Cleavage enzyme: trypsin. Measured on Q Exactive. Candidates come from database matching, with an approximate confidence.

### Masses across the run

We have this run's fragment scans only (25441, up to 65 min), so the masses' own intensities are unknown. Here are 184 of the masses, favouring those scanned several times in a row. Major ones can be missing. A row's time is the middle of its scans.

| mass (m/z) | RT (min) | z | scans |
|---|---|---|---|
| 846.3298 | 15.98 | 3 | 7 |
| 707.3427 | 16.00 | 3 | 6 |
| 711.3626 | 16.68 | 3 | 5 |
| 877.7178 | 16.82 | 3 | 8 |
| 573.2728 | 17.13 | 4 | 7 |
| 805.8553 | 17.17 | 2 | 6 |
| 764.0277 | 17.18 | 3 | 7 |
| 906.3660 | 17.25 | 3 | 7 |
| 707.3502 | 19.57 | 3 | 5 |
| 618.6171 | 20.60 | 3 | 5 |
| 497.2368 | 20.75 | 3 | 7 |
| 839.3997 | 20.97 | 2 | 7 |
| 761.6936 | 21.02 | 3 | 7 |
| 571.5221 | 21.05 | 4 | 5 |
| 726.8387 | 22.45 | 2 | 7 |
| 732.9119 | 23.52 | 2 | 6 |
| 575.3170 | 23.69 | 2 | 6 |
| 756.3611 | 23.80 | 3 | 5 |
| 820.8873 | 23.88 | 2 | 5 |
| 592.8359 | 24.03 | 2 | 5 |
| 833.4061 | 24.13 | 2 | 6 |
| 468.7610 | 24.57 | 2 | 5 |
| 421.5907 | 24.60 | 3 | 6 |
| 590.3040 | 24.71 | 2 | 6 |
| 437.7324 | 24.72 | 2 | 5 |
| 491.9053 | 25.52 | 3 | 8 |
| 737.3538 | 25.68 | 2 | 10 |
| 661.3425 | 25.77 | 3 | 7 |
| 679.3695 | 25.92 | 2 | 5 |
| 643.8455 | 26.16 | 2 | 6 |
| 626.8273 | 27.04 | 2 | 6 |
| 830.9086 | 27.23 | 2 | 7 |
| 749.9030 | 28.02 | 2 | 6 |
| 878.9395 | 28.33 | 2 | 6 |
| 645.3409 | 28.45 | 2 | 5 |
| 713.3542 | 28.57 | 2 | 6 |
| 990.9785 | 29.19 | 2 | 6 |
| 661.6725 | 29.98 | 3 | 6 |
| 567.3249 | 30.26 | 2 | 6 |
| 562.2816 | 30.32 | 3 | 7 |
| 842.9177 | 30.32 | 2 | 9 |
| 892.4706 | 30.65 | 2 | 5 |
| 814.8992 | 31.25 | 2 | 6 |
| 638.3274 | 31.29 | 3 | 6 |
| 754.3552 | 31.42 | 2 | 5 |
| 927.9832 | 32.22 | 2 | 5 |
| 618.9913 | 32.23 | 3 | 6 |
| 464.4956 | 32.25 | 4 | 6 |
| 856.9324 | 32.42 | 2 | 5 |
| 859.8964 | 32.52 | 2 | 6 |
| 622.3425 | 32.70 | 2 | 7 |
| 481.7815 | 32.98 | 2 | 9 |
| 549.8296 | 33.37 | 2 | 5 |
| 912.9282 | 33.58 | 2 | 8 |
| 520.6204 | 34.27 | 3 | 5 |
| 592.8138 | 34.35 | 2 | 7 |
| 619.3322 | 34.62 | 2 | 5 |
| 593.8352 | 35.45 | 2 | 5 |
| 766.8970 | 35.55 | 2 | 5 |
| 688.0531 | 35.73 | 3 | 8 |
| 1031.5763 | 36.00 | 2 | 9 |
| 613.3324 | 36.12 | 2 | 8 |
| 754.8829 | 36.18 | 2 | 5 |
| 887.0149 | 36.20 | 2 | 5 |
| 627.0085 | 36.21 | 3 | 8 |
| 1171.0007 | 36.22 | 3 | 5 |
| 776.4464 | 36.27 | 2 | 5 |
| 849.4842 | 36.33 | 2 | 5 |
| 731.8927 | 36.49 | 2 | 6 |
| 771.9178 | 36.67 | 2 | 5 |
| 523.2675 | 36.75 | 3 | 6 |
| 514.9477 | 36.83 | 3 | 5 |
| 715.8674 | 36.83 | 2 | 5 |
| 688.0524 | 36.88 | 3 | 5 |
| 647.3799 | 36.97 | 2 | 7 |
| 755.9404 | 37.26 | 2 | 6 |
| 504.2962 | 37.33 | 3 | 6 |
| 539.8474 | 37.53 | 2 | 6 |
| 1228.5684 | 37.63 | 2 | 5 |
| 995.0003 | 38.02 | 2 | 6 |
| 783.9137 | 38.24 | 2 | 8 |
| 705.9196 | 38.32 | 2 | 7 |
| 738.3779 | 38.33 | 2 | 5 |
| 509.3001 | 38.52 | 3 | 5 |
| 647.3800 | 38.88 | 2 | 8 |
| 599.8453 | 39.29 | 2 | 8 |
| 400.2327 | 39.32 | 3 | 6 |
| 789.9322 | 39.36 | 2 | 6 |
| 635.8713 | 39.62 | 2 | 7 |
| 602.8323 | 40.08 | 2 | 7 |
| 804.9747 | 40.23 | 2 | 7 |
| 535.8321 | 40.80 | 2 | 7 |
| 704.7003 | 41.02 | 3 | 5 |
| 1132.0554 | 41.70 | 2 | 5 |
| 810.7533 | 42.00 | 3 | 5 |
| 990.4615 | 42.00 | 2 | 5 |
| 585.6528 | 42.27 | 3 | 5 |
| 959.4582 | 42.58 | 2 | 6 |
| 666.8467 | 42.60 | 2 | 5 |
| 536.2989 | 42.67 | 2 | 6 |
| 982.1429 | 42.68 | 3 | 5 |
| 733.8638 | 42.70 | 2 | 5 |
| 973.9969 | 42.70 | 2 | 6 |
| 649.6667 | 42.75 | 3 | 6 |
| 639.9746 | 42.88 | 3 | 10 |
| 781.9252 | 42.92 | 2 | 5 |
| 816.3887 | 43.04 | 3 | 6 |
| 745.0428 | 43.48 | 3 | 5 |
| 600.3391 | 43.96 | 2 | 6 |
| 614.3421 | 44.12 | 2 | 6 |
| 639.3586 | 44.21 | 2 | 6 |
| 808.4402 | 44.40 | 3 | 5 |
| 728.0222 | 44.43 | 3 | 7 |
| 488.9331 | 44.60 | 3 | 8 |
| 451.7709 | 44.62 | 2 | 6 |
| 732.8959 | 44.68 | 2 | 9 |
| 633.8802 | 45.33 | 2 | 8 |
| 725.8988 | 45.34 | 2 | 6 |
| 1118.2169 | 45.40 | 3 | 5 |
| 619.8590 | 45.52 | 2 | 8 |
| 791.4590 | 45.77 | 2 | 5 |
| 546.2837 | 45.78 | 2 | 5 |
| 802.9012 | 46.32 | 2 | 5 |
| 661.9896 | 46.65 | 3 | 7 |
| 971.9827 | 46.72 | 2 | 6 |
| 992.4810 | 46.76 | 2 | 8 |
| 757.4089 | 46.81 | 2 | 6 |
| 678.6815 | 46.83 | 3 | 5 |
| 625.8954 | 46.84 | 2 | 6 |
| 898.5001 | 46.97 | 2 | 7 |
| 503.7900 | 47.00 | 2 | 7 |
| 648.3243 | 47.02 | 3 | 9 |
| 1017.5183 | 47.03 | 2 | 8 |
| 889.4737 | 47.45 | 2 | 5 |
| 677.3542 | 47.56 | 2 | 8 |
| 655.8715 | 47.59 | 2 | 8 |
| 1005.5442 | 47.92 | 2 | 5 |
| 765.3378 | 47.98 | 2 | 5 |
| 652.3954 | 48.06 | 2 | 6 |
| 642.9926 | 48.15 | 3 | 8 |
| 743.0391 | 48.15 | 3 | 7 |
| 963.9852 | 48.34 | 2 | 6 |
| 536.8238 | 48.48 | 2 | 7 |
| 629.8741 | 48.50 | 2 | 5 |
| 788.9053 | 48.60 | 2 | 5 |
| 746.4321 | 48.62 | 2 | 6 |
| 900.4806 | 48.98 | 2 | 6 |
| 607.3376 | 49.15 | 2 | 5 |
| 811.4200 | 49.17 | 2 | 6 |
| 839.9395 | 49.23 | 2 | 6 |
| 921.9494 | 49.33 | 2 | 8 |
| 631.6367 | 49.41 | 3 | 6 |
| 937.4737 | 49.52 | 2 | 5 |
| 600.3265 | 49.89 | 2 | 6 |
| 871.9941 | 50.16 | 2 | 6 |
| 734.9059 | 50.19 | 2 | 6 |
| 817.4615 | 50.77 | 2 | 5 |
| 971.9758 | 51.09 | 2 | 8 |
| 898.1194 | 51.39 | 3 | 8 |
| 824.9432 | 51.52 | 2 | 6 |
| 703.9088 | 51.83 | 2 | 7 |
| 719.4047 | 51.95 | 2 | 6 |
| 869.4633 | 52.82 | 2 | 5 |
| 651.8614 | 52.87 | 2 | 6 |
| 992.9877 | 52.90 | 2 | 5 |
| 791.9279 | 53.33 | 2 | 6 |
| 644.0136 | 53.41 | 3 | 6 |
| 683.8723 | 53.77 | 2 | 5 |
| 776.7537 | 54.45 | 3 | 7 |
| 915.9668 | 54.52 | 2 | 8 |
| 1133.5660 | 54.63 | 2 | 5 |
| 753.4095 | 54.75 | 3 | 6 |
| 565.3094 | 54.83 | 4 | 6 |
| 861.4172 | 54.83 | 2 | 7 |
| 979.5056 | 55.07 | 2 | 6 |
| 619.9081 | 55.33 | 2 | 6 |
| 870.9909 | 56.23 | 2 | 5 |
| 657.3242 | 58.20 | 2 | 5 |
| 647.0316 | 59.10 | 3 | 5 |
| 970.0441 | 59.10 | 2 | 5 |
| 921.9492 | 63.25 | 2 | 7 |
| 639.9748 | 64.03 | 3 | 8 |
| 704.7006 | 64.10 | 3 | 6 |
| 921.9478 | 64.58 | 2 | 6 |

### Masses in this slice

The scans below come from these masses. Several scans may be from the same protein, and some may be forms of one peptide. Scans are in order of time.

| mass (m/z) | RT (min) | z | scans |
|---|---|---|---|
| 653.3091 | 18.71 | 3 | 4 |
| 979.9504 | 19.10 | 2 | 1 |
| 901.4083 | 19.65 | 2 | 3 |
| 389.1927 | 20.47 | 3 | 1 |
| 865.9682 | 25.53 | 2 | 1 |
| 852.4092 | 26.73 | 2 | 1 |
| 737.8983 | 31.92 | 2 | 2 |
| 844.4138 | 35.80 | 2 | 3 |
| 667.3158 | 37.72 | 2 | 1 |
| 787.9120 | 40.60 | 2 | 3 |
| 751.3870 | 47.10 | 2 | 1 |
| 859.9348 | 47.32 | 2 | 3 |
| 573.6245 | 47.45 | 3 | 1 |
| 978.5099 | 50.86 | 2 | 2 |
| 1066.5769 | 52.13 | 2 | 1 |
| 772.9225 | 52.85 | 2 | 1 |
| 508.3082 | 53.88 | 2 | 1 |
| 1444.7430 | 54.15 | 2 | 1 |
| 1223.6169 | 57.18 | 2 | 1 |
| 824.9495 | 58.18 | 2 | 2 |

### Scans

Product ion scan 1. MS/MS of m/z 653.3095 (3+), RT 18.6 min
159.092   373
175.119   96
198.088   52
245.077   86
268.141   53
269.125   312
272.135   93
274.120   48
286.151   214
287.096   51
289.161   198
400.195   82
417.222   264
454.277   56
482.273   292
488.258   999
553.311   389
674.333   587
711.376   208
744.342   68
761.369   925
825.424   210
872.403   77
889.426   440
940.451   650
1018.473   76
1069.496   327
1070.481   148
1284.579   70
Fragment annotation:
| m/z | ion |
|---|---|
| 159.092 | Imm-W |
| 175.119 | y1+ |
| 245.077 | DE internal |
| 268.141 | b2-H2O+ |
| 269.125 | b2-NH3+ |
| 272.135 | y2-NH3+ |
| 274.120 | SW internal |
| 286.151 | b2+ |
| 289.161 | y2+ |
| 400.195 | y3-NH3+ |
| 417.222 | y3+ |
| 454.277 | a4+ |
| 482.273 | b4+ |
| 488.258 | y4+ |
| 553.311 | b5+ |
| 674.333 | y5+ |
| 711.376 | b7+ |
| 744.342 | y6-NH3+ |
| 761.369 | y6+ |
| 825.424 | b8+ |
| 872.403 | y7-NH3+ |
| 889.426 | y7+ |
| 940.451 | b9+ |
| 1018.473 | y8+ |
| 1069.496 | b10+ |
| 1284.579 | b12+ |
Proposed sequence: ERPVATGNDEQSWAQNR
ID confidence: confident, 99%

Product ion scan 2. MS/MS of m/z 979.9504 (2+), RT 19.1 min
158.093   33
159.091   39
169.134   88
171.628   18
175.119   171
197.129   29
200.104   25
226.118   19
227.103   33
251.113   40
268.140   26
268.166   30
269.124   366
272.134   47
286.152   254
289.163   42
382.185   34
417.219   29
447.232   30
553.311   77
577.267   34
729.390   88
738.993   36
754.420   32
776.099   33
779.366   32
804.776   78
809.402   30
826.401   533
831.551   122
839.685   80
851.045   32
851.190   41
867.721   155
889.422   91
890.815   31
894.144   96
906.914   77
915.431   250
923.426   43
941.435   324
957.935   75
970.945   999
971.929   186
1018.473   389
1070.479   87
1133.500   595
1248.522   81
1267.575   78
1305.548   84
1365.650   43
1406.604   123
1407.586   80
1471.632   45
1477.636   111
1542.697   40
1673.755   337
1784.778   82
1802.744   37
Against scan 1, the neutral mass is about 0.98 Da heavier. The peaks in common include that scan's b2+, b5+, y1+, y2+, y3+, y7+ and y8+. Shifted by that mass: scan 1's b8+ to 826.401, b9+ to 941.435, b10+ to 1070.479.
Fragment annotation:
| m/z | ion |
|---|---|
| 158.093 | y1-NH3+ |
| 159.091 | Imm-W |
| 169.134 | PV-CO internal |
| 175.119 | y1+ |
| 197.129 | PV internal |
| 200.104 | AQ internal |
| 268.140 | b2-H2O+ |
| 268.166 | PVA internal |
| 269.124 | b2-NH3+ |
| 272.134 | y2-NH3+ |
| 286.152 | b2+ |
| 289.163 | y2+ |
| 417.219 | y3+ |
| 553.311 | b5+ |
| 826.401 | b8+ |
| 889.422 | y7+ |
| 906.914 | y16-NH3++ |
| 915.431 | y16++ |
| 923.426 | b9-H2O+ |
| 941.435 | b9+ |
| 970.945 | precursor-H2O++ |
| 1018.473 | y8+ |
| 1070.479 | b10+ |
| 1133.500 | y9+ |
| 1248.522 | y10+ |
| 1305.548 | y11+ |
| 1406.604 | y12+ |
| 1477.636 | y13+ |
| 1542.697 | b14+ |
| 1673.755 | y15+ |
| 1784.778 | b16+ |
Proposed sequence: ERPVATGN(+0.98)DEQSWAQNR
ID confidence: confident, 99%

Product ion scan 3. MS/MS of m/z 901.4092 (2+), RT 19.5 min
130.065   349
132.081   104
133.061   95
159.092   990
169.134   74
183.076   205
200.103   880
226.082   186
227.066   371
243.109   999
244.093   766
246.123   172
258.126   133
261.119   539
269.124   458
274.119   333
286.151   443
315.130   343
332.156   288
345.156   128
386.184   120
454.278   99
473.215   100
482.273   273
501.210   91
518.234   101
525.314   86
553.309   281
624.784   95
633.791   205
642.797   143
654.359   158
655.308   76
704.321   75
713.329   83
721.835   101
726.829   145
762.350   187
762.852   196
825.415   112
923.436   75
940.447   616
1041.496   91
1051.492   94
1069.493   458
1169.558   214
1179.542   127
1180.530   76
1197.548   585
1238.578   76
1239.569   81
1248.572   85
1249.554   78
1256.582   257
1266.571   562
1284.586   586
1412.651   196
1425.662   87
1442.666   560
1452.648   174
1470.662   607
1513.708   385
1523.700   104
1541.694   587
Compared with scan 1, this peptide measures about 156.10 Da lighter. Recurring here: scan 1's b2+, b4+, b5+, b8+, b9+, b10+ and b12+. Moved by the same mass: that scan's y2+ to 133.061 (y1+ here), y3+ to 261.119 (y2+ here), y4+ to 332.156 (y3+ here), y5+ to 518.234 (y4+ here).
Fragment annotation:
| m/z | ion |
|---|---|
| 133.061 | y1+ |
| 159.092 | Imm-W |
| 200.103 | AQ internal |
| 243.109 | y2-H2O+ |
| 244.093 | y2-NH3+ |
| 246.123 | SW-CO internal |
| 258.126 | WA internal |
| 261.119 | y2+ |
| 269.124 | b2-NH3+ |
| 274.119 | SW internal |
| 286.151 | b2+ |
| 315.130 | y3-NH3+ |
| 332.156 | y3+ |
| 345.156 | SWA internal |
| 386.184 | WAQ internal |
| 454.278 | a4+ |
| 473.215 | QSWA internal |
| 482.273 | b4+ |
| 501.210 | y4-NH3+ |
| 518.234 | y4+ |
| 525.314 | a5+ |
| 553.309 | b5+ |
| 633.791 | b12-H2O++ |
| 642.797 | b12++ |
| 654.359 | b6+ |
| 726.829 | b13-H2O++ |
| 762.350 | b14-H2O++ |
| 762.852 | b14-H2O++ M+1 |
| 825.415 | b8+ |
| 940.447 | b9+ |
| 1041.496 | a10+ |
| 1069.493 | b10+ |
| 1169.558 | a11+ |
| 1179.542 | b11-H2O+ |
| 1180.530 | b11-NH3+ |
| 1197.548 | b11+ |
| 1256.582 | a12+ |
| 1266.571 | b12-H2O+ |
| 1284.586 | b12+ |
| 1442.666 | a13+ |
| 1452.648 | b13-H2O+ |
| 1470.662 | b13+ |
| 1513.708 | a14+ |
| 1523.700 | b14-H2O+ |
| 1541.694 | b14+ |
Proposed sequence: ERPVATGNDEQSWAQN
ID confidence: confident, 99%

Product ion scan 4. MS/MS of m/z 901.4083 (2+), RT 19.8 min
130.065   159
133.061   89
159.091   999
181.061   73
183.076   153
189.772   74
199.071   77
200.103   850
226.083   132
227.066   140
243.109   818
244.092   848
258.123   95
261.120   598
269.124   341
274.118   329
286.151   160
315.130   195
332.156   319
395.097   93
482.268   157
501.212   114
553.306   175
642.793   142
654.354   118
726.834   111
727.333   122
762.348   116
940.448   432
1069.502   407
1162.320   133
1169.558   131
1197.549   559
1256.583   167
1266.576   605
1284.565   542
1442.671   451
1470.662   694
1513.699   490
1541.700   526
The same precursor as scan 3 and at about the same time. Shared peaks include that scan's b11+, b12+, b12++, b13+, b14+, y1+, y2+ and y3+.
Fragment annotation:
| m/z | ion |
|---|---|
| 133.061 | y1+ |
| 159.091 | Imm-W |
| 200.103 | AQ internal |
| 243.109 | y2-H2O+ |
| 244.092 | y2-NH3+ |
| 258.123 | WA internal |
| 261.120 | y2+ |
| 269.124 | b2-NH3+ |
| 274.118 | SW internal |
| 286.151 | b2+ |
| 315.130 | y3-NH3+ |
| 332.156 | y3+ |
| 482.268 | b4+ |
| 501.212 | y4-NH3+ |
| 553.306 | b5+ |
| 642.793 | b12++ |
| 654.354 | b6+ |
| 726.834 | b13-H2O++ |
| 727.333 | b13-H2O++ M+1 |
| 762.348 | b14-H2O++ |
| 940.448 | b9+ |
| 1069.502 | b10+ |
| 1169.558 | a11+ |
| 1197.549 | b11+ |
| 1256.583 | a12+ |
| 1266.576 | b12-H2O+ |
| 1284.565 | b12+ |
| 1442.671 | a13+ |
| 1470.662 | b13+ |
| 1513.699 | a14+ |
| 1541.700 | b14+ |
Proposed sequence: ERPVATGNDEQSWAQN
ID confidence: confident, 99%

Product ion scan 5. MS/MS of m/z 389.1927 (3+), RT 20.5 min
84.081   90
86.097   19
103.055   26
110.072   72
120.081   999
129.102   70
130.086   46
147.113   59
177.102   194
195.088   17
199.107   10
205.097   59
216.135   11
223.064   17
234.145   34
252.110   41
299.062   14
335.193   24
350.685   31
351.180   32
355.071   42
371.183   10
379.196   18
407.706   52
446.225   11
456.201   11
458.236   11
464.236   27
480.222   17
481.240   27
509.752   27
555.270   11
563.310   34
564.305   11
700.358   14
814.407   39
Fragment annotation:
| m/z | ion |
|---|---|
| 84.081 | Imm-K-NH3 |
| 110.072 | Imm-H |
| 120.081 | Imm-F |
| 129.102 | y1-H2O+ |
| 130.086 | y1-NH3+ |
| 147.113 | y1+ |
| 177.102 | a2+ |
| 195.088 | GH internal |
| 205.097 | b2+ |
| 216.135 | y2-H2O+ |
| 234.145 | y2+ |
| 252.110 | GGH internal |
| 335.193 | y3+ |
| 350.685 | y6++ |
| 351.180 | GGHV internal |
| 379.196 | y7++ |
| 407.706 | y8++ |
| 446.225 | y4-H2O+ |
| 464.236 | y4+ |
| 481.240 | y9++ |
| 509.752 | y10++ |
| 563.310 | y5+ |
| 700.358 | y6+ |
| 814.407 | y8+ |
Proposed sequence: FGFGGHVETSK
ID confidence: confident, 99%

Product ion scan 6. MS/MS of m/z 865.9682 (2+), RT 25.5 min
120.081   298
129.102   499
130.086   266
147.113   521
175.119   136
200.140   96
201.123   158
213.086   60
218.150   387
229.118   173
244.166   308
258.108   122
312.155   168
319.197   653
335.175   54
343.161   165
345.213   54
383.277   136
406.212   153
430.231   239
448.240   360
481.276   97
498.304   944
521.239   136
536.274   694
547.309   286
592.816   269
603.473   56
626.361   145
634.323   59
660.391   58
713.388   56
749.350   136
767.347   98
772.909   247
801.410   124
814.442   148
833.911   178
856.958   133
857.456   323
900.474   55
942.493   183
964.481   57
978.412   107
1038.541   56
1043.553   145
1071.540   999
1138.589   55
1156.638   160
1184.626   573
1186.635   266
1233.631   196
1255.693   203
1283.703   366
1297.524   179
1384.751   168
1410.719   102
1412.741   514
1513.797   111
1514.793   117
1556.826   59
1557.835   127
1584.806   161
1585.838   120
Fragment annotation:
| m/z | ion |
|---|---|
| 129.102 | y1-H2O+ |
| 130.086 | y1-NH3+ |
| 147.113 | y1+ |
| 200.140 | y2-H2O+ |
| 201.123 | y2-NH3+ |
| 218.150 | y2+ |
| 229.118 | ID internal |
| 258.108 | QE internal |
| 319.197 | y3+ |
| 383.277 | b3+ |
| 430.231 | y4-H2O+ |
| 448.240 | y4+ |
| 481.276 | b4-NH3+ |
| 498.304 | b4+ |
| 536.274 | b9++ |
| 547.309 | y5+ |
| 592.816 | b10++ |
| 626.361 | b5+ |
| 660.391 | y6+ |
| 713.388 | b6+ |
| 814.442 | b7+ |
| 856.958 | precursor-H2O++ |
| 857.456 | precursor-NH3++ |
| 900.474 | y8-NH3+ |
| 942.493 | b8+ |
| 1043.553 | a9+ |
| 1071.540 | b9+ |
| 1156.638 | a10+ |
| 1184.626 | b10+ |
| 1233.631 | y11+ |
| 1255.693 | a11+ |
| 1283.703 | b11+ |
| 1412.741 | b12+ |
| 1513.797 | b13+ |
| 1514.793 | b13+ M+1 |
| 1556.826 | y14-H2O+ |
Proposed sequence: RLIDQSTQEIVETAK
ID confidence: confident, 99%

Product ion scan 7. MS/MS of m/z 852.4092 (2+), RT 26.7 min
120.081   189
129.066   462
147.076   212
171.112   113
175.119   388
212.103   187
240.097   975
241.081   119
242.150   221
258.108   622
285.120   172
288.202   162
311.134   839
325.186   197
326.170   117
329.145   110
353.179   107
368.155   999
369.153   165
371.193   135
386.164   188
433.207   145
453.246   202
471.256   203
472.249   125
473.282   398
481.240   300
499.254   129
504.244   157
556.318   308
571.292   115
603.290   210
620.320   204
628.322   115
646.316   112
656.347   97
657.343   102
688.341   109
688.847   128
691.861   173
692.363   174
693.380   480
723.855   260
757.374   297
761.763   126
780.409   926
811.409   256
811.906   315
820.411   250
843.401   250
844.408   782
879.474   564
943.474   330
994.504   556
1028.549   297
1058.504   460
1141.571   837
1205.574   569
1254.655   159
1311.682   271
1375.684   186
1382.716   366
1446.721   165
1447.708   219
Fragment annotation: none
Proposed sequence: no reliable match

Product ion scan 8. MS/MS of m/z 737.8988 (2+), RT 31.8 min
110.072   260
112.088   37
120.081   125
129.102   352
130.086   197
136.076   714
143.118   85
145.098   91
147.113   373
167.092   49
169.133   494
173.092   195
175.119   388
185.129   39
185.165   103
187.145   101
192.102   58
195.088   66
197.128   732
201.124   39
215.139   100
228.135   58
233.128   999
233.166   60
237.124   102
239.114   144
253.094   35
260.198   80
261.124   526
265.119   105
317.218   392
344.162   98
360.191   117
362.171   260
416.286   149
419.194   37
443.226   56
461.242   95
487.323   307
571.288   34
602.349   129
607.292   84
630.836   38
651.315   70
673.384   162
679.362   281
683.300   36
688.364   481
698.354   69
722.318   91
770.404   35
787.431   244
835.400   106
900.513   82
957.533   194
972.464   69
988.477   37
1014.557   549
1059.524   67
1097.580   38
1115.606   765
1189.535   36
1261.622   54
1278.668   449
Fragment annotation:
| m/z | ion |
|---|---|
| 129.102 | y1-H2O+ |
| 130.086 | y1-NH3+ |
| 136.076 | Imm-Y |
| 147.113 | y1+ |
| 169.133 | a2+ |
| 197.128 | b2+ |
| 228.135 | LN internal |
| 233.128 | PY-CO internal |
| 237.124 | YT-CO internal |
| 260.198 | y2+ |
| 261.124 | PY internal |
| 265.119 | YT internal |
| 317.218 | y3+ |
| 344.162 | PYT-H2O internal |
| 360.191 | b3+ |
| 362.171 | PYT internal |
| 416.286 | y4+ |
| 419.194 | PYTG internal |
| 443.226 | b4-H2O+ |
| 461.242 | b4+ |
| 602.349 | y6+ |
| 630.836 | y13-H2O++ |
| 673.384 | y7+ |
| 679.362 | y14-H2O++ |
| 688.364 | b7+ |
| 770.404 | y8-NH3+ |
| 787.431 | y8+ |
| 900.513 | y9+ |
| 957.533 | y10+ |
| 1014.557 | y11+ |
| 1115.606 | y12+ |
| 1278.668 | y13+ |
Proposed sequence: VPYTGGLNAEGVGLK
ID confidence: confident, 99%

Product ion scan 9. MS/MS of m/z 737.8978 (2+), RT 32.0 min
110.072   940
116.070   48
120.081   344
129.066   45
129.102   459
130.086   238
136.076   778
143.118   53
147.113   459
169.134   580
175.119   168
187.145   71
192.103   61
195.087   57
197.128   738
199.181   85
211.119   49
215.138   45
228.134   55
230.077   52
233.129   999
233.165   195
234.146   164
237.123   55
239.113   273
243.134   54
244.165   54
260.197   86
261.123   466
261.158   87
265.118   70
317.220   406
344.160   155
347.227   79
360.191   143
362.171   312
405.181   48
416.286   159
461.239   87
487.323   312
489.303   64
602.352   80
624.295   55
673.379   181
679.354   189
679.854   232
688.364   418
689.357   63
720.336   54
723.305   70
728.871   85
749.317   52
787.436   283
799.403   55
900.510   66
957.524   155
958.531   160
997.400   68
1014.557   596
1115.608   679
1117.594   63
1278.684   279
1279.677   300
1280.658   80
The same precursor as scan 8 and at about the same time. Recurring here: that scan's y6+, y7+, y8+, y9+, y10+, y11+, y12+ and y13+.
Fragment annotation:
| m/z | ion |
|---|---|
| 129.102 | y1-H2O+ |
| 130.086 | y1-NH3+ |
| 136.076 | Imm-Y |
| 147.113 | y1+ |
| 169.134 | a2+ |
| 197.128 | b2+ |
| 228.134 | LN internal |
| 233.129 | PY-CO internal |
| 237.123 | YT-CO internal |
| 260.197 | y2+ |
| 261.123 | PY internal |
| 265.118 | YT internal |
| 317.220 | y3+ |
| 344.160 | PYT-H2O internal |
| 360.191 | b3+ |
| 362.171 | PYT internal |
| 416.286 | y4+ |
| 461.239 | b4+ |
| 602.352 | y6+ |
| 673.379 | y7+ |
| 679.354 | y14-H2O++ |
| 679.854 | y14-NH3++ |
| 688.364 | b7+ |
| 787.436 | y8+ |
| 900.510 | y9+ |
| 957.524 | y10+ |
| 958.531 | y10+ M+1 |
| 1014.557 | y11+ |
| 1115.608 | y12+ |
| 1278.684 | y13+ |
| 1279.677 | y13+ M+1 |
Proposed sequence: VPYTGGLNAEGVGLK
ID confidence: confident, 99%

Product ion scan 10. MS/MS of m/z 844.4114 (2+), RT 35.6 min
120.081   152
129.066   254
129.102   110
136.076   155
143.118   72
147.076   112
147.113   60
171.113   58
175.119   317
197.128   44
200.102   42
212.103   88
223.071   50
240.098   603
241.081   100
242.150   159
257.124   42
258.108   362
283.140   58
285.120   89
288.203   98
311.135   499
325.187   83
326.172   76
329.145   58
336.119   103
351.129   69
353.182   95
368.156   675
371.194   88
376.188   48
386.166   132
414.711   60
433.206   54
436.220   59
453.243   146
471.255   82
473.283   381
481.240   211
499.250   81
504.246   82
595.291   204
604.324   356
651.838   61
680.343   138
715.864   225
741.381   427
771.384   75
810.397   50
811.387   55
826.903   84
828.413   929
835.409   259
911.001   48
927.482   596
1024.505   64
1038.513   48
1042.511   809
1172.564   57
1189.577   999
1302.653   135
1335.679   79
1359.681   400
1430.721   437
Fragment annotation: none
Proposed sequence: no confident match

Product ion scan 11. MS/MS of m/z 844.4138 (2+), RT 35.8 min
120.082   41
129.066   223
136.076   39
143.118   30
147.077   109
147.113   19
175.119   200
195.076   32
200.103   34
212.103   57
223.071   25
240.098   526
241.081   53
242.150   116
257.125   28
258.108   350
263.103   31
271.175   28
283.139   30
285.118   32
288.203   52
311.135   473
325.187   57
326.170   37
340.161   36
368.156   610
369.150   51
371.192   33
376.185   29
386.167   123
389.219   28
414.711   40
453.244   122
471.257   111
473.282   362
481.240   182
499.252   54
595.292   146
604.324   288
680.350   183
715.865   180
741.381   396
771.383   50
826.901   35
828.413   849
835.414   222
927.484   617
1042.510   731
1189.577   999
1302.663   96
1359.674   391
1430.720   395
Fragment annotation: none
Proposed sequence: unidentified

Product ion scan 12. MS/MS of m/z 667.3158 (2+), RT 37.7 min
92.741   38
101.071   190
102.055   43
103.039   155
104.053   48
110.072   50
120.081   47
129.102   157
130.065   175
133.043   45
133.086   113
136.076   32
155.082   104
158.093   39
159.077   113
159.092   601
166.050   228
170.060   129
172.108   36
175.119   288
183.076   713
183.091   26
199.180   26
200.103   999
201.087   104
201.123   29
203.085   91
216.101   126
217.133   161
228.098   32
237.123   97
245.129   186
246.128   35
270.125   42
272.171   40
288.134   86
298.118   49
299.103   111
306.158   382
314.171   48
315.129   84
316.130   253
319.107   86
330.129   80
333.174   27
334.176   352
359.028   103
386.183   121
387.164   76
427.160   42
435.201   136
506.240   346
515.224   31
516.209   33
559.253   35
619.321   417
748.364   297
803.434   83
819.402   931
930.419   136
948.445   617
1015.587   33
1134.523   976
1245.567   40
Fragment annotation:
| m/z | ion |
|---|---|
| 101.071 | Imm-Q |
| 102.055 | Imm-E |
| 104.053 | Imm-M |
| 158.093 | y1-NH3+ |
| 159.092 | Imm-W |
| 172.108 | a2+ |
| 175.119 | y1+ |
| 183.076 | b2-NH3+ |
| 200.103 | b2+ |
| 201.087 | EA internal |
| 288.134 | WE-CO internal |
| 298.118 | WE-H2O internal |
| 306.158 | y2+ |
| 314.171 | AEL internal |
| 316.130 | WE internal |
| 330.129 | EAE internal |
| 386.183 | b3+ |
| 387.164 | WEA internal |
| 435.201 | y3+ |
| 506.240 | y4+ |
| 515.224 | b4+ |
| 516.209 | WEAE internal |
| 559.253 | y9-NH3++ |
| 619.321 | y5+ |
| 748.364 | y6+ |
| 819.402 | y7+ |
| 948.445 | y8+ |
| 1134.523 | y9+ |
| 1245.567 | y10-NH3+ |
Proposed sequence: AQWEAELAEMR
ID confidence: confident, 99%

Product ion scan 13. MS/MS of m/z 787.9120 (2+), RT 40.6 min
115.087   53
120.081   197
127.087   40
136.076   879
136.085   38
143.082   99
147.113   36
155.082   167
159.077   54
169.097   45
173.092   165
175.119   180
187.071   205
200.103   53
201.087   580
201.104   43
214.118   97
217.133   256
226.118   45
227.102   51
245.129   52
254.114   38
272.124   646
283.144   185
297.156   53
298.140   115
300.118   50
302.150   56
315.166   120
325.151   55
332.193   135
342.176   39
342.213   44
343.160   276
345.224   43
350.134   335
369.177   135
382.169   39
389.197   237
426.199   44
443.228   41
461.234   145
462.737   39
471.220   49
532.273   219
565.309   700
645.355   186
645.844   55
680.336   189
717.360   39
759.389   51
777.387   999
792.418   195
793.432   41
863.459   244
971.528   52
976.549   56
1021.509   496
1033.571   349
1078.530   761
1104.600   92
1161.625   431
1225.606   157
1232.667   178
Fragment annotation:
| m/z | ion |
|---|---|
| 120.081 | Imm-F |
| 147.113 | y1+ |
| 173.092 | a2+ |
| 200.103 | AAG internal |
| 201.087 | b2+ |
| 214.118 | AAA internal |
| 254.114 | b3-H2O+ |
| 272.124 | b3+ |
| 315.166 | y3-NH3+ |
| 325.151 | b4-H2O+ |
| 332.193 | y3+ |
| 343.160 | b4+ |
| 443.228 | y4-H2O+ |
| 461.234 | y4+ |
| 471.220 | b6+ |
| 532.273 | y5+ |
| 645.355 | y6+ |
| 792.418 | y7+ |
| 863.459 | y8+ |
| 976.549 | y9+ |
| 1033.571 | y10+ |
| 1104.600 | y11+ |
| 1161.625 | y12+ |
| 1225.606 | b14-H2O+ |
| 1232.667 | y13+ |
Proposed sequence: AEAAAGAGLAFLAENAK
ID confidence: confident, 99%

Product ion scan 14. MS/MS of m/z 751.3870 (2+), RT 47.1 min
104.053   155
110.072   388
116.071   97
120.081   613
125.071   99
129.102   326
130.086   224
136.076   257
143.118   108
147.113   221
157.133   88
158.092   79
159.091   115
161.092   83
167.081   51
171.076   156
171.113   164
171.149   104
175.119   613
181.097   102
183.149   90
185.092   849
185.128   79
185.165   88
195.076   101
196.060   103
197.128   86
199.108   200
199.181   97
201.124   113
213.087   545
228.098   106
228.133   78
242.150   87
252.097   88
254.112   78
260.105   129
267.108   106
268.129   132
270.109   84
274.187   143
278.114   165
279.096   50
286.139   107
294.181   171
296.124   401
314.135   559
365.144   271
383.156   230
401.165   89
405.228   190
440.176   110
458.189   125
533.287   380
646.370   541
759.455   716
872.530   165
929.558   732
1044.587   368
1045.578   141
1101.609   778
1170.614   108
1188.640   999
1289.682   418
Fragment annotation:
| m/z | ion |
|---|---|
| 104.053 | Imm-M |
| 143.118 | GL-CO internal |
| 158.092 | y1-NH3+ |
| 171.113 | GL internal |
| 175.119 | y1+ |
| 181.097 | PT-H2O internal |
| 185.092 | a2+ |
| 195.076 | b2-H2O+ |
| 199.108 | PT internal |
| 213.087 | b2+ |
| 242.150 | LQ internal |
| 260.105 | QM internal |
| 274.187 | y2+ |
| 286.139 | a3+ |
| 296.124 | b3-H2O+ |
| 314.135 | b3+ |
| 383.156 | b4-H2O+ |
| 401.165 | b4+ |
| 405.228 | y3+ |
| 440.176 | b5-H2O+ |
| 458.189 | b5+ |
| 533.287 | y4+ |
| 646.370 | y5+ |
| 759.455 | y6+ |
| 872.530 | y7+ |
| 929.558 | y8+ |
| 1044.587 | y9+ |
| 1101.609 | y10+ |
| 1188.640 | y11+ |
| 1289.682 | y12+ |
Proposed sequence: DPTSGDGLLLQMVR
ID confidence: confident, 99%

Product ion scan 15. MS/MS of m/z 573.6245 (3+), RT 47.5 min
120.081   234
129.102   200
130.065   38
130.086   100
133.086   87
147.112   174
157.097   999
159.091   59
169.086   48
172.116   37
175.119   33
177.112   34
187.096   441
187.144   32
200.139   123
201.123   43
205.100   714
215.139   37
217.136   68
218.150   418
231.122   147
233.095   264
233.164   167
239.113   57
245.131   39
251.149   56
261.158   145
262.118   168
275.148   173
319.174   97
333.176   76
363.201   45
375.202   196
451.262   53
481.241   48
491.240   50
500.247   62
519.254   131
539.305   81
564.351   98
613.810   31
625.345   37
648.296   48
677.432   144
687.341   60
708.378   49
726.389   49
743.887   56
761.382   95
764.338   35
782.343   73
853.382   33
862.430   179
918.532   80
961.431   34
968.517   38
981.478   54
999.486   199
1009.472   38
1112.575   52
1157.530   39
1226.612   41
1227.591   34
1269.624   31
Fragment annotation:
| m/z | ion |
|---|---|
| 120.081 | Imm-F |
| 129.102 | y1-H2O+ |
| 130.086 | y1-NH3+ |
| 147.112 | y1+ |
| 159.091 | Imm-W |
| 187.144 | TL-CO internal |
| 200.139 | y2-H2O+ |
| 201.123 | y2-NH3+ |
| 205.100 | a2+ |
| 215.139 | TL internal |
| 217.136 | ML-CO internal |
| 218.150 | y2+ |
| 233.095 | b2+ |
| 233.164 | LF-CO internal |
| 239.113 | HT internal |
| 245.131 | ML internal |
| 251.149 | IH internal |
| 261.158 | LF internal |
| 262.118 | FN internal |
| 333.176 | y3+ |
| 375.202 | LFN internal |
| 481.241 | HTLE internal |
| 491.240 | y8-H2O++ |
| 500.247 | y8++ |
| 519.254 | y4+ |
| 613.810 | y10++ |
| 648.296 | y5+ |
| 687.341 | y11++ |
| 743.887 | y12++ |
| 761.382 | y6+ |
| 862.430 | y7+ |
| 981.478 | y8-H2O+ |
| 999.486 | y8+ |
| 1112.575 | y9+ |
| 1226.612 | y10+ |
Proposed sequence: TMLFNIHTLEWDAK
ID confidence: confident, 99%

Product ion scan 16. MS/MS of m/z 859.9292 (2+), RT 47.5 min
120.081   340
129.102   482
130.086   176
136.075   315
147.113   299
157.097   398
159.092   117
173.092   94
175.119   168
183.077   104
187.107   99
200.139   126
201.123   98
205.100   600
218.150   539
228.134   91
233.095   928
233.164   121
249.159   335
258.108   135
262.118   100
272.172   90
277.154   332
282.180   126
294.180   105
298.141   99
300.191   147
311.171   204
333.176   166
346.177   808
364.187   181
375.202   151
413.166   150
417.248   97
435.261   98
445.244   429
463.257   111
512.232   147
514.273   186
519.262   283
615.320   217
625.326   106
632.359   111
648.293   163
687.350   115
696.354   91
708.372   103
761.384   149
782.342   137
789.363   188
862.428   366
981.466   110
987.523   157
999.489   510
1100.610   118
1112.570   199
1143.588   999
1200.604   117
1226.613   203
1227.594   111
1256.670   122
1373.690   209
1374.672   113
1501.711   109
Same neutral mass as scan 15, in a different charge state and at about the same time. Recurring here: scan 15's y3+, y5+, y6+, y7+, y8+, y9+, y10+ and y11++.
Fragment annotation:
| m/z | ion |
|---|---|
| 120.081 | Imm-F |
| 129.102 | y1-H2O+ |
| 130.086 | y1-NH3+ |
| 147.113 | y1+ |
| 159.092 | Imm-W |
| 200.139 | y2-H2O+ |
| 201.123 | y2-NH3+ |
| 205.100 | a2+ |
| 218.150 | y2+ |
| 228.134 | NI internal |
| 233.095 | b2+ |
| 262.118 | FN internal |
| 333.176 | y3+ |
| 346.177 | b3+ |
| 375.202 | LFN internal |
| 648.293 | y5+ |
| 687.350 | y11++ |
| 761.384 | y6+ |
| 862.428 | y7+ |
| 981.466 | y8-H2O+ |
| 999.489 | y8+ |
| 1112.570 | y9+ |
| 1200.604 | b10+ |
| 1226.613 | y10+ |
| 1373.690 | y11+ |
| 1501.711 | b12+ |
Proposed sequence: TMLFNIHTLEWDAK
ID confidence: confident, 99%

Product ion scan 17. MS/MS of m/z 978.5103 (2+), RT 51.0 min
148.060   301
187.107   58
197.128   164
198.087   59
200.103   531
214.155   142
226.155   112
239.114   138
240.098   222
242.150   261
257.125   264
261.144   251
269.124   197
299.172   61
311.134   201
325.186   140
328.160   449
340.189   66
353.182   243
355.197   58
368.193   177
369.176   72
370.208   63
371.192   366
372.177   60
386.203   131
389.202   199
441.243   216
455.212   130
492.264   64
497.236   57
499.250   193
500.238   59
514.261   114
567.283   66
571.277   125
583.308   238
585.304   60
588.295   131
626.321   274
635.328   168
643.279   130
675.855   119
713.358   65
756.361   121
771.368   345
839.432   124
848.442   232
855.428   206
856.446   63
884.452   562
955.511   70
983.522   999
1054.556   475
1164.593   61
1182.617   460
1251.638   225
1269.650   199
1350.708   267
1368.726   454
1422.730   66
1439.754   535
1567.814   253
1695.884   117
Fragment annotation:
| m/z | ion |
|---|---|
| 148.060 | y1+ |
| 187.107 | SV internal |
| 200.103 | AQ internal |
| 214.155 | QL-CO internal |
| 226.155 | b2+ |
| 242.150 | QL internal |
| 257.125 | QQ internal |
| 261.144 | y2+ |
| 299.172 | VAQ internal |
| 328.160 | AQQ internal |
| 355.197 | b3+ |
| 370.208 | QQL internal |
| 371.192 | y3-H2O+ |
| 372.177 | y3-NH3+ |
| 386.203 | VAQS internal |
| 389.202 | y3+ |
| 441.243 | AQQL internal |
| 455.212 | PELD internal |
| 492.264 | b9++ |
| 499.250 | y4-H2O+ |
| 500.238 | y4-NH3+ |
| 571.277 | y5-NH3+ |
| 583.308 | b5+ |
| 588.295 | y5+ |
| 626.321 | b12-H2O++ |
| 635.328 | b12++ |
| 643.279 | PELDGM internal |
| 675.855 | b13-H2O++ |
| 771.368 | b7+ |
| 839.432 | b16-H2O++ |
| 848.442 | b16++ |
| 884.452 | b8+ |
| 983.522 | b9+ |
| 1054.556 | b10+ |
| 1182.617 | b11+ |
| 1251.638 | b12-H2O+ |
| 1269.650 | b12+ |
| 1350.708 | b13-H2O+ |
| 1368.726 | b13+ |
| 1422.730 | b14-NH3+ |
| 1439.754 | b14+ |
| 1567.814 | b15+ |
| 1695.884 | b16+ |
Proposed sequence: KPELDGMLVAQSVAQQLE
ID confidence: confident, 99%

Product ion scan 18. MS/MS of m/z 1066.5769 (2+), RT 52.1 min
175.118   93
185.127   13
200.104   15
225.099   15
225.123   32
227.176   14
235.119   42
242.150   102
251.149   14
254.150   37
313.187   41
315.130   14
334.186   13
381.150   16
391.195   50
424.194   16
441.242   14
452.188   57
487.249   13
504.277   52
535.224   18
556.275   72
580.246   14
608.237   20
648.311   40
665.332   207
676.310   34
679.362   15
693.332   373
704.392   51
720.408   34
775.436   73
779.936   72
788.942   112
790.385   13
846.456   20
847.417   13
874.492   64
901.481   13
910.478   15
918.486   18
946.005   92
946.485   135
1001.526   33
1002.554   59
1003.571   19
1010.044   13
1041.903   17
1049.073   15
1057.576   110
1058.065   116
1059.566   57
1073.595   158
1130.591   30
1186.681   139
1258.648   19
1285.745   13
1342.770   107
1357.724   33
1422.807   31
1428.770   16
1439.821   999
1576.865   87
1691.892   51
Fragment annotation:
| m/z | ion |
|---|---|
| 175.118 | y1+ |
| 185.127 | LA internal |
| 200.104 | QA internal |
| 225.123 | b2-NH3+ |
| 227.176 | IL internal |
| 235.119 | HP internal |
| 242.150 | b2+ |
| 254.150 | PGV internal |
| 313.187 | b3+ |
| 315.130 | AQD internal |
| 381.150 | QDH internal |
| 391.195 | y3+ |
| 441.242 | b4+ |
| 452.188 | AQDH internal |
| 487.249 | y4-NH3+ |
| 504.277 | y4+ |
| 556.275 | b5+ |
| 665.332 | a6+ |
| 676.310 | b6-NH3+ |
| 679.362 | b13++ |
| 693.332 | b6+ |
| 704.392 | y6+ |
| 720.408 | y14++ |
| 775.436 | y7+ |
| 779.936 | y15-H2O++ |
| 788.942 | y15++ |
| 790.385 | b7+ |
| 846.456 | y16++ |
| 847.417 | b8+ |
| 874.492 | y8+ |
| 901.481 | y17-H2O++ |
| 910.478 | y17++ |
| 946.005 | y18++ |
| 946.485 | b9+ |
| 1001.526 | y19-NH3++ |
| 1002.554 | y9+ |
| 1010.044 | y19++ |
| 1057.576 | precursor-H2O++ |
| 1058.065 | precursor-NH3++ |
| 1059.566 | b10+ |
| 1073.595 | y10+ |
| 1130.591 | b11+ |
| 1186.681 | y11+ |
| 1258.648 | b12+ |
| 1285.745 | y12+ |
| 1342.770 | y13+ |
| 1357.724 | b13+ |
| 1422.807 | y14-NH3+ |
| 1428.770 | b14+ |
| 1439.821 | y14+ |
| 1576.865 | y15+ |
| 1691.892 | y16+ |
Proposed sequence: IQAQDHPGVLAQVASILSER
ID confidence: confident, 99%

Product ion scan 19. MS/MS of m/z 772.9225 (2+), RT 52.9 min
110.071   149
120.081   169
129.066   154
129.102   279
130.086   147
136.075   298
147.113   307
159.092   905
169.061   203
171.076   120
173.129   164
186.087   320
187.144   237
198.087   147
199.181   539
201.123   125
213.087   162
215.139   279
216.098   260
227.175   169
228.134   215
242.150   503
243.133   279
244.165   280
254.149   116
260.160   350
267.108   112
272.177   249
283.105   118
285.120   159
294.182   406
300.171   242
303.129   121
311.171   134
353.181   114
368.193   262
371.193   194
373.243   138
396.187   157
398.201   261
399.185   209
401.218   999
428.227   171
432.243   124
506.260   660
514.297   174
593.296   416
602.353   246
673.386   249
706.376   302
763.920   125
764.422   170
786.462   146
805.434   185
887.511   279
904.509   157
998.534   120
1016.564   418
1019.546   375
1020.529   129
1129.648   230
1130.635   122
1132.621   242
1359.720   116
Fragment annotation:
| m/z | ion |
|---|---|
| 120.081 | Imm-F |
| 129.102 | y1-H2O+ |
| 130.086 | y1-NH3+ |
| 147.113 | y1+ |
| 169.061 | b2-NH3+ |
| 186.087 | b2+ |
| 228.134 | GGL internal |
| 283.105 | b4-NH3+ |
| 294.182 | y2+ |
| 396.187 | b5-NH3+ |
| 506.260 | y4+ |
| 593.296 | y5+ |
| 706.376 | y6+ |
| 763.920 | precursor-H2O++ |
| 764.422 | precursor-H2O++ M+1 |
| 805.434 | y7+ |
| 904.509 | y8+ |
| 1019.546 | y9+ |
| 1132.621 | y10+ |
Proposed sequence: GQGGLLDVVLSPDFK
ID confidence: confident, 99%

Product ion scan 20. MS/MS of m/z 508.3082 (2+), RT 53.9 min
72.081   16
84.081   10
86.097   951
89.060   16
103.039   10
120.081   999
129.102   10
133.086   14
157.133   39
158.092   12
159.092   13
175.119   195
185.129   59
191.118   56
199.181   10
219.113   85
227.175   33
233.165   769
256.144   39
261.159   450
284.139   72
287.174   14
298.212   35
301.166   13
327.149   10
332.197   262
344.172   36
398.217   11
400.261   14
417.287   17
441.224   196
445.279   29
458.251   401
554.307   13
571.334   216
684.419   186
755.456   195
Fragment annotation:
| m/z | ion |
|---|---|
| 86.097 | Imm-L/I |
| 120.081 | Imm-F |
| 157.133 | AL-CO internal |
| 158.092 | y1-NH3+ |
| 159.092 | Imm-W |
| 175.119 | y1+ |
| 185.129 | AL internal |
| 191.118 | FA-CO internal |
| 199.181 | LL-CO internal |
| 219.113 | FA internal |
| 227.175 | LL internal |
| 233.165 | a2+ |
| 256.144 | PW-CO internal |
| 261.159 | b2+ |
| 284.139 | PW internal |
| 298.212 | ALL internal |
| 332.197 | b3+ |
| 344.172 | y2-NH3+ |
| 417.287 | a4+ |
| 441.224 | y3-NH3+ |
| 445.279 | b4+ |
| 458.251 | y3+ |
| 554.307 | y4-NH3+ |
| 571.334 | y4+ |
| 684.419 | y5+ |
| 755.456 | y6+ |
Proposed sequence: LFALLPWR
ID confidence: confident, 99%

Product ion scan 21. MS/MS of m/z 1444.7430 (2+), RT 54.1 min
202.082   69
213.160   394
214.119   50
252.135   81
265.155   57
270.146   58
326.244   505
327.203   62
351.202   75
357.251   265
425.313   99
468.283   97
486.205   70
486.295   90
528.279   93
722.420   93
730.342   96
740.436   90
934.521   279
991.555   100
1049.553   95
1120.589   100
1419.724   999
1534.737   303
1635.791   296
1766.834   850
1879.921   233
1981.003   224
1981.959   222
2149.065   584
Fragment annotation:
| m/z | ion |
|---|---|
| 202.082 | NS internal |
| 213.160 | b2+ |
| 214.119 | VN internal |
| 252.135 | PAT-H2O internal |
| 270.146 | PAT internal |
| 326.244 | b3+ |
| 327.203 | LVN internal |
| 357.251 | y3+ |
| 425.313 | b4+ |
| 468.283 | y4-H2O+ |
| 486.205 | PAMAD internal |
| 486.295 | y4+ |
| 722.420 | b7-H2O+ |
| 740.436 | b7+ |
| 934.521 | y8+ |
| 991.555 | b10-H2O+ |
| 1049.553 | y9+ |
| 1120.589 | y10+ |
| 1419.724 | y13+ |
| 1534.737 | y14+ |
| 1635.791 | y15+ |
| 1766.834 | y16+ |
| 1879.921 | y17+ |
| 2149.065 | y20+ |
Proposed sequence: VILVNSNPATIMTDPAMADATYIEPIK
ID confidence: confident, 99%

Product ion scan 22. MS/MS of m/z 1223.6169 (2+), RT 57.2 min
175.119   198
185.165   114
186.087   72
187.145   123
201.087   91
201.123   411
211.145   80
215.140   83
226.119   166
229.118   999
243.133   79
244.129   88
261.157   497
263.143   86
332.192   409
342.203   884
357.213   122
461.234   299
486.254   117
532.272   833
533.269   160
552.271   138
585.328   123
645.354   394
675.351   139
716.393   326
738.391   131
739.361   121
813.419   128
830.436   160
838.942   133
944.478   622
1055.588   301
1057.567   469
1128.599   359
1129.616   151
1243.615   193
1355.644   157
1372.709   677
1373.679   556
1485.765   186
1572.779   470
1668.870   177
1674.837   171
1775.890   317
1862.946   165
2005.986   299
Fragment annotation:
| m/z | ion |
|---|---|
| 186.087 | NA internal |
| 201.087 | AE internal |
| 201.123 | a2+ |
| 215.140 | EL-CO internal |
| 229.118 | b2+ |
| 243.133 | EL internal |
| 244.129 | y2-NH3+ |
| 261.157 | y2+ |
| 332.192 | y3+ |
| 342.203 | b3+ |
| 357.213 | LVGS internal |
| 461.234 | y4+ |
| 532.272 | y5+ |
| 585.328 | b6+ |
| 645.354 | y6+ |
| 716.393 | y7+ |
| 813.419 | y8-NH3+ |
| 830.436 | y8+ |
| 944.478 | y9+ |
| 1057.567 | y10+ |
| 1128.599 | y11+ |
| 1243.615 | y12+ |
| 1355.644 | y13-NH3+ |
| 1485.765 | y14+ |
| 1572.779 | y15+ |
| 2005.986 | y20+ |
Proposed sequence: VELVGSSTTSIEDAINNAIAEANK
ID confidence: confident, 99%

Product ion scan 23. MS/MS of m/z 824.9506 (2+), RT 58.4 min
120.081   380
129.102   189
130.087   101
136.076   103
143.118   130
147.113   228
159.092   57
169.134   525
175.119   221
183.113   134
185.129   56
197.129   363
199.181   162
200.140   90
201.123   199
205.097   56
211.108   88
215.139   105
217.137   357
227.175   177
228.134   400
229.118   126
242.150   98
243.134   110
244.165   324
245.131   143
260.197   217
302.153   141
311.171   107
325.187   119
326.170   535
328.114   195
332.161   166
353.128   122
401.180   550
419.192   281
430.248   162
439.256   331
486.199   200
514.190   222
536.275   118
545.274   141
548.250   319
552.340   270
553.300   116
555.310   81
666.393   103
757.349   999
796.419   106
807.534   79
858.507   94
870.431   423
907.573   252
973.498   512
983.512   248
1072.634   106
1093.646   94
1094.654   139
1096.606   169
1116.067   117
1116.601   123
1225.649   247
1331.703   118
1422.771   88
Fragment annotation:
| m/z | ion |
|---|---|
| 129.102 | y1-H2O+ |
| 130.087 | y1-NH3+ |
| 147.113 | y1+ |
| 159.092 | Imm-W |
| 200.140 | a2+ |
| 211.108 | b2-NH3+ |
| 228.134 | b2+ |
| 244.165 | y2+ |
| 311.171 | NPV internal |
| 325.187 | b3+ |
| 326.170 | PVE internal |
| 328.114 | PDD internal |
| 430.248 | y3+ |
| 439.256 | PVEL internal |
| 514.190 | PDDW internal |
| 536.275 | b5-NH3+ |
| 545.274 | y4+ |
| 552.340 | PVELL internal |
| 553.300 | b5+ |
| 666.393 | b6+ |
| 757.349 | y6+ |
| 870.431 | y7+ |
| 983.512 | y8+ |
| 1096.606 | y9+ |
| 1225.649 | y10+ |
Proposed sequence: INPVELLIPDDWPK
ID confidence: confident, 99%

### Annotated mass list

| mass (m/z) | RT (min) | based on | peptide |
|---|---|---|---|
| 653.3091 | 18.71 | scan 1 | ERPVATGNDEQSWAQNR |
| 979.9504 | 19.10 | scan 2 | ERPVATGN(+0.98)DEQSWAQNR |
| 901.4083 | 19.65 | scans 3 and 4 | ERPVATGNDEQSWAQN |
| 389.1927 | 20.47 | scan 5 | FGFGGHVETSK |
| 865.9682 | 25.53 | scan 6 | RLIDQSTQEIVETAK |
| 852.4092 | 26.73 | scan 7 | unknown |
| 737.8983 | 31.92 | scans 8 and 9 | VPYTGGLNAEGVGLK |
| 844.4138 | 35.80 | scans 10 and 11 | unknown |
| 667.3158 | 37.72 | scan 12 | AQWEAELAEMR |
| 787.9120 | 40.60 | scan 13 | AEAAAGAGLAFLAENAK |
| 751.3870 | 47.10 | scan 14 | DPTSGDGLLLQMVR |
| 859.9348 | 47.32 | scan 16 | TMLFNIHTLEWDAK |
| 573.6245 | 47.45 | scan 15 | TMLFNIHTLEWDAK |
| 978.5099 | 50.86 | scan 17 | KPELDGMLVAQSVAQQLE |
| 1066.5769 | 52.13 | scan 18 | IQAQDHPGVLAQVASILSER |
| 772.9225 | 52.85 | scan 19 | GQGGLLDVVLSPDFK |
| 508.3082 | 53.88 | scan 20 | LFALLPWR |
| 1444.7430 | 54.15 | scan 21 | VILVNSNPATIMTDPAMADATYIEPIK |
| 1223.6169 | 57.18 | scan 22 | VELVGSSTTSIEDAINNAIAEANK |
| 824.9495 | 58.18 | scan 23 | INPVELLIPDDWPK |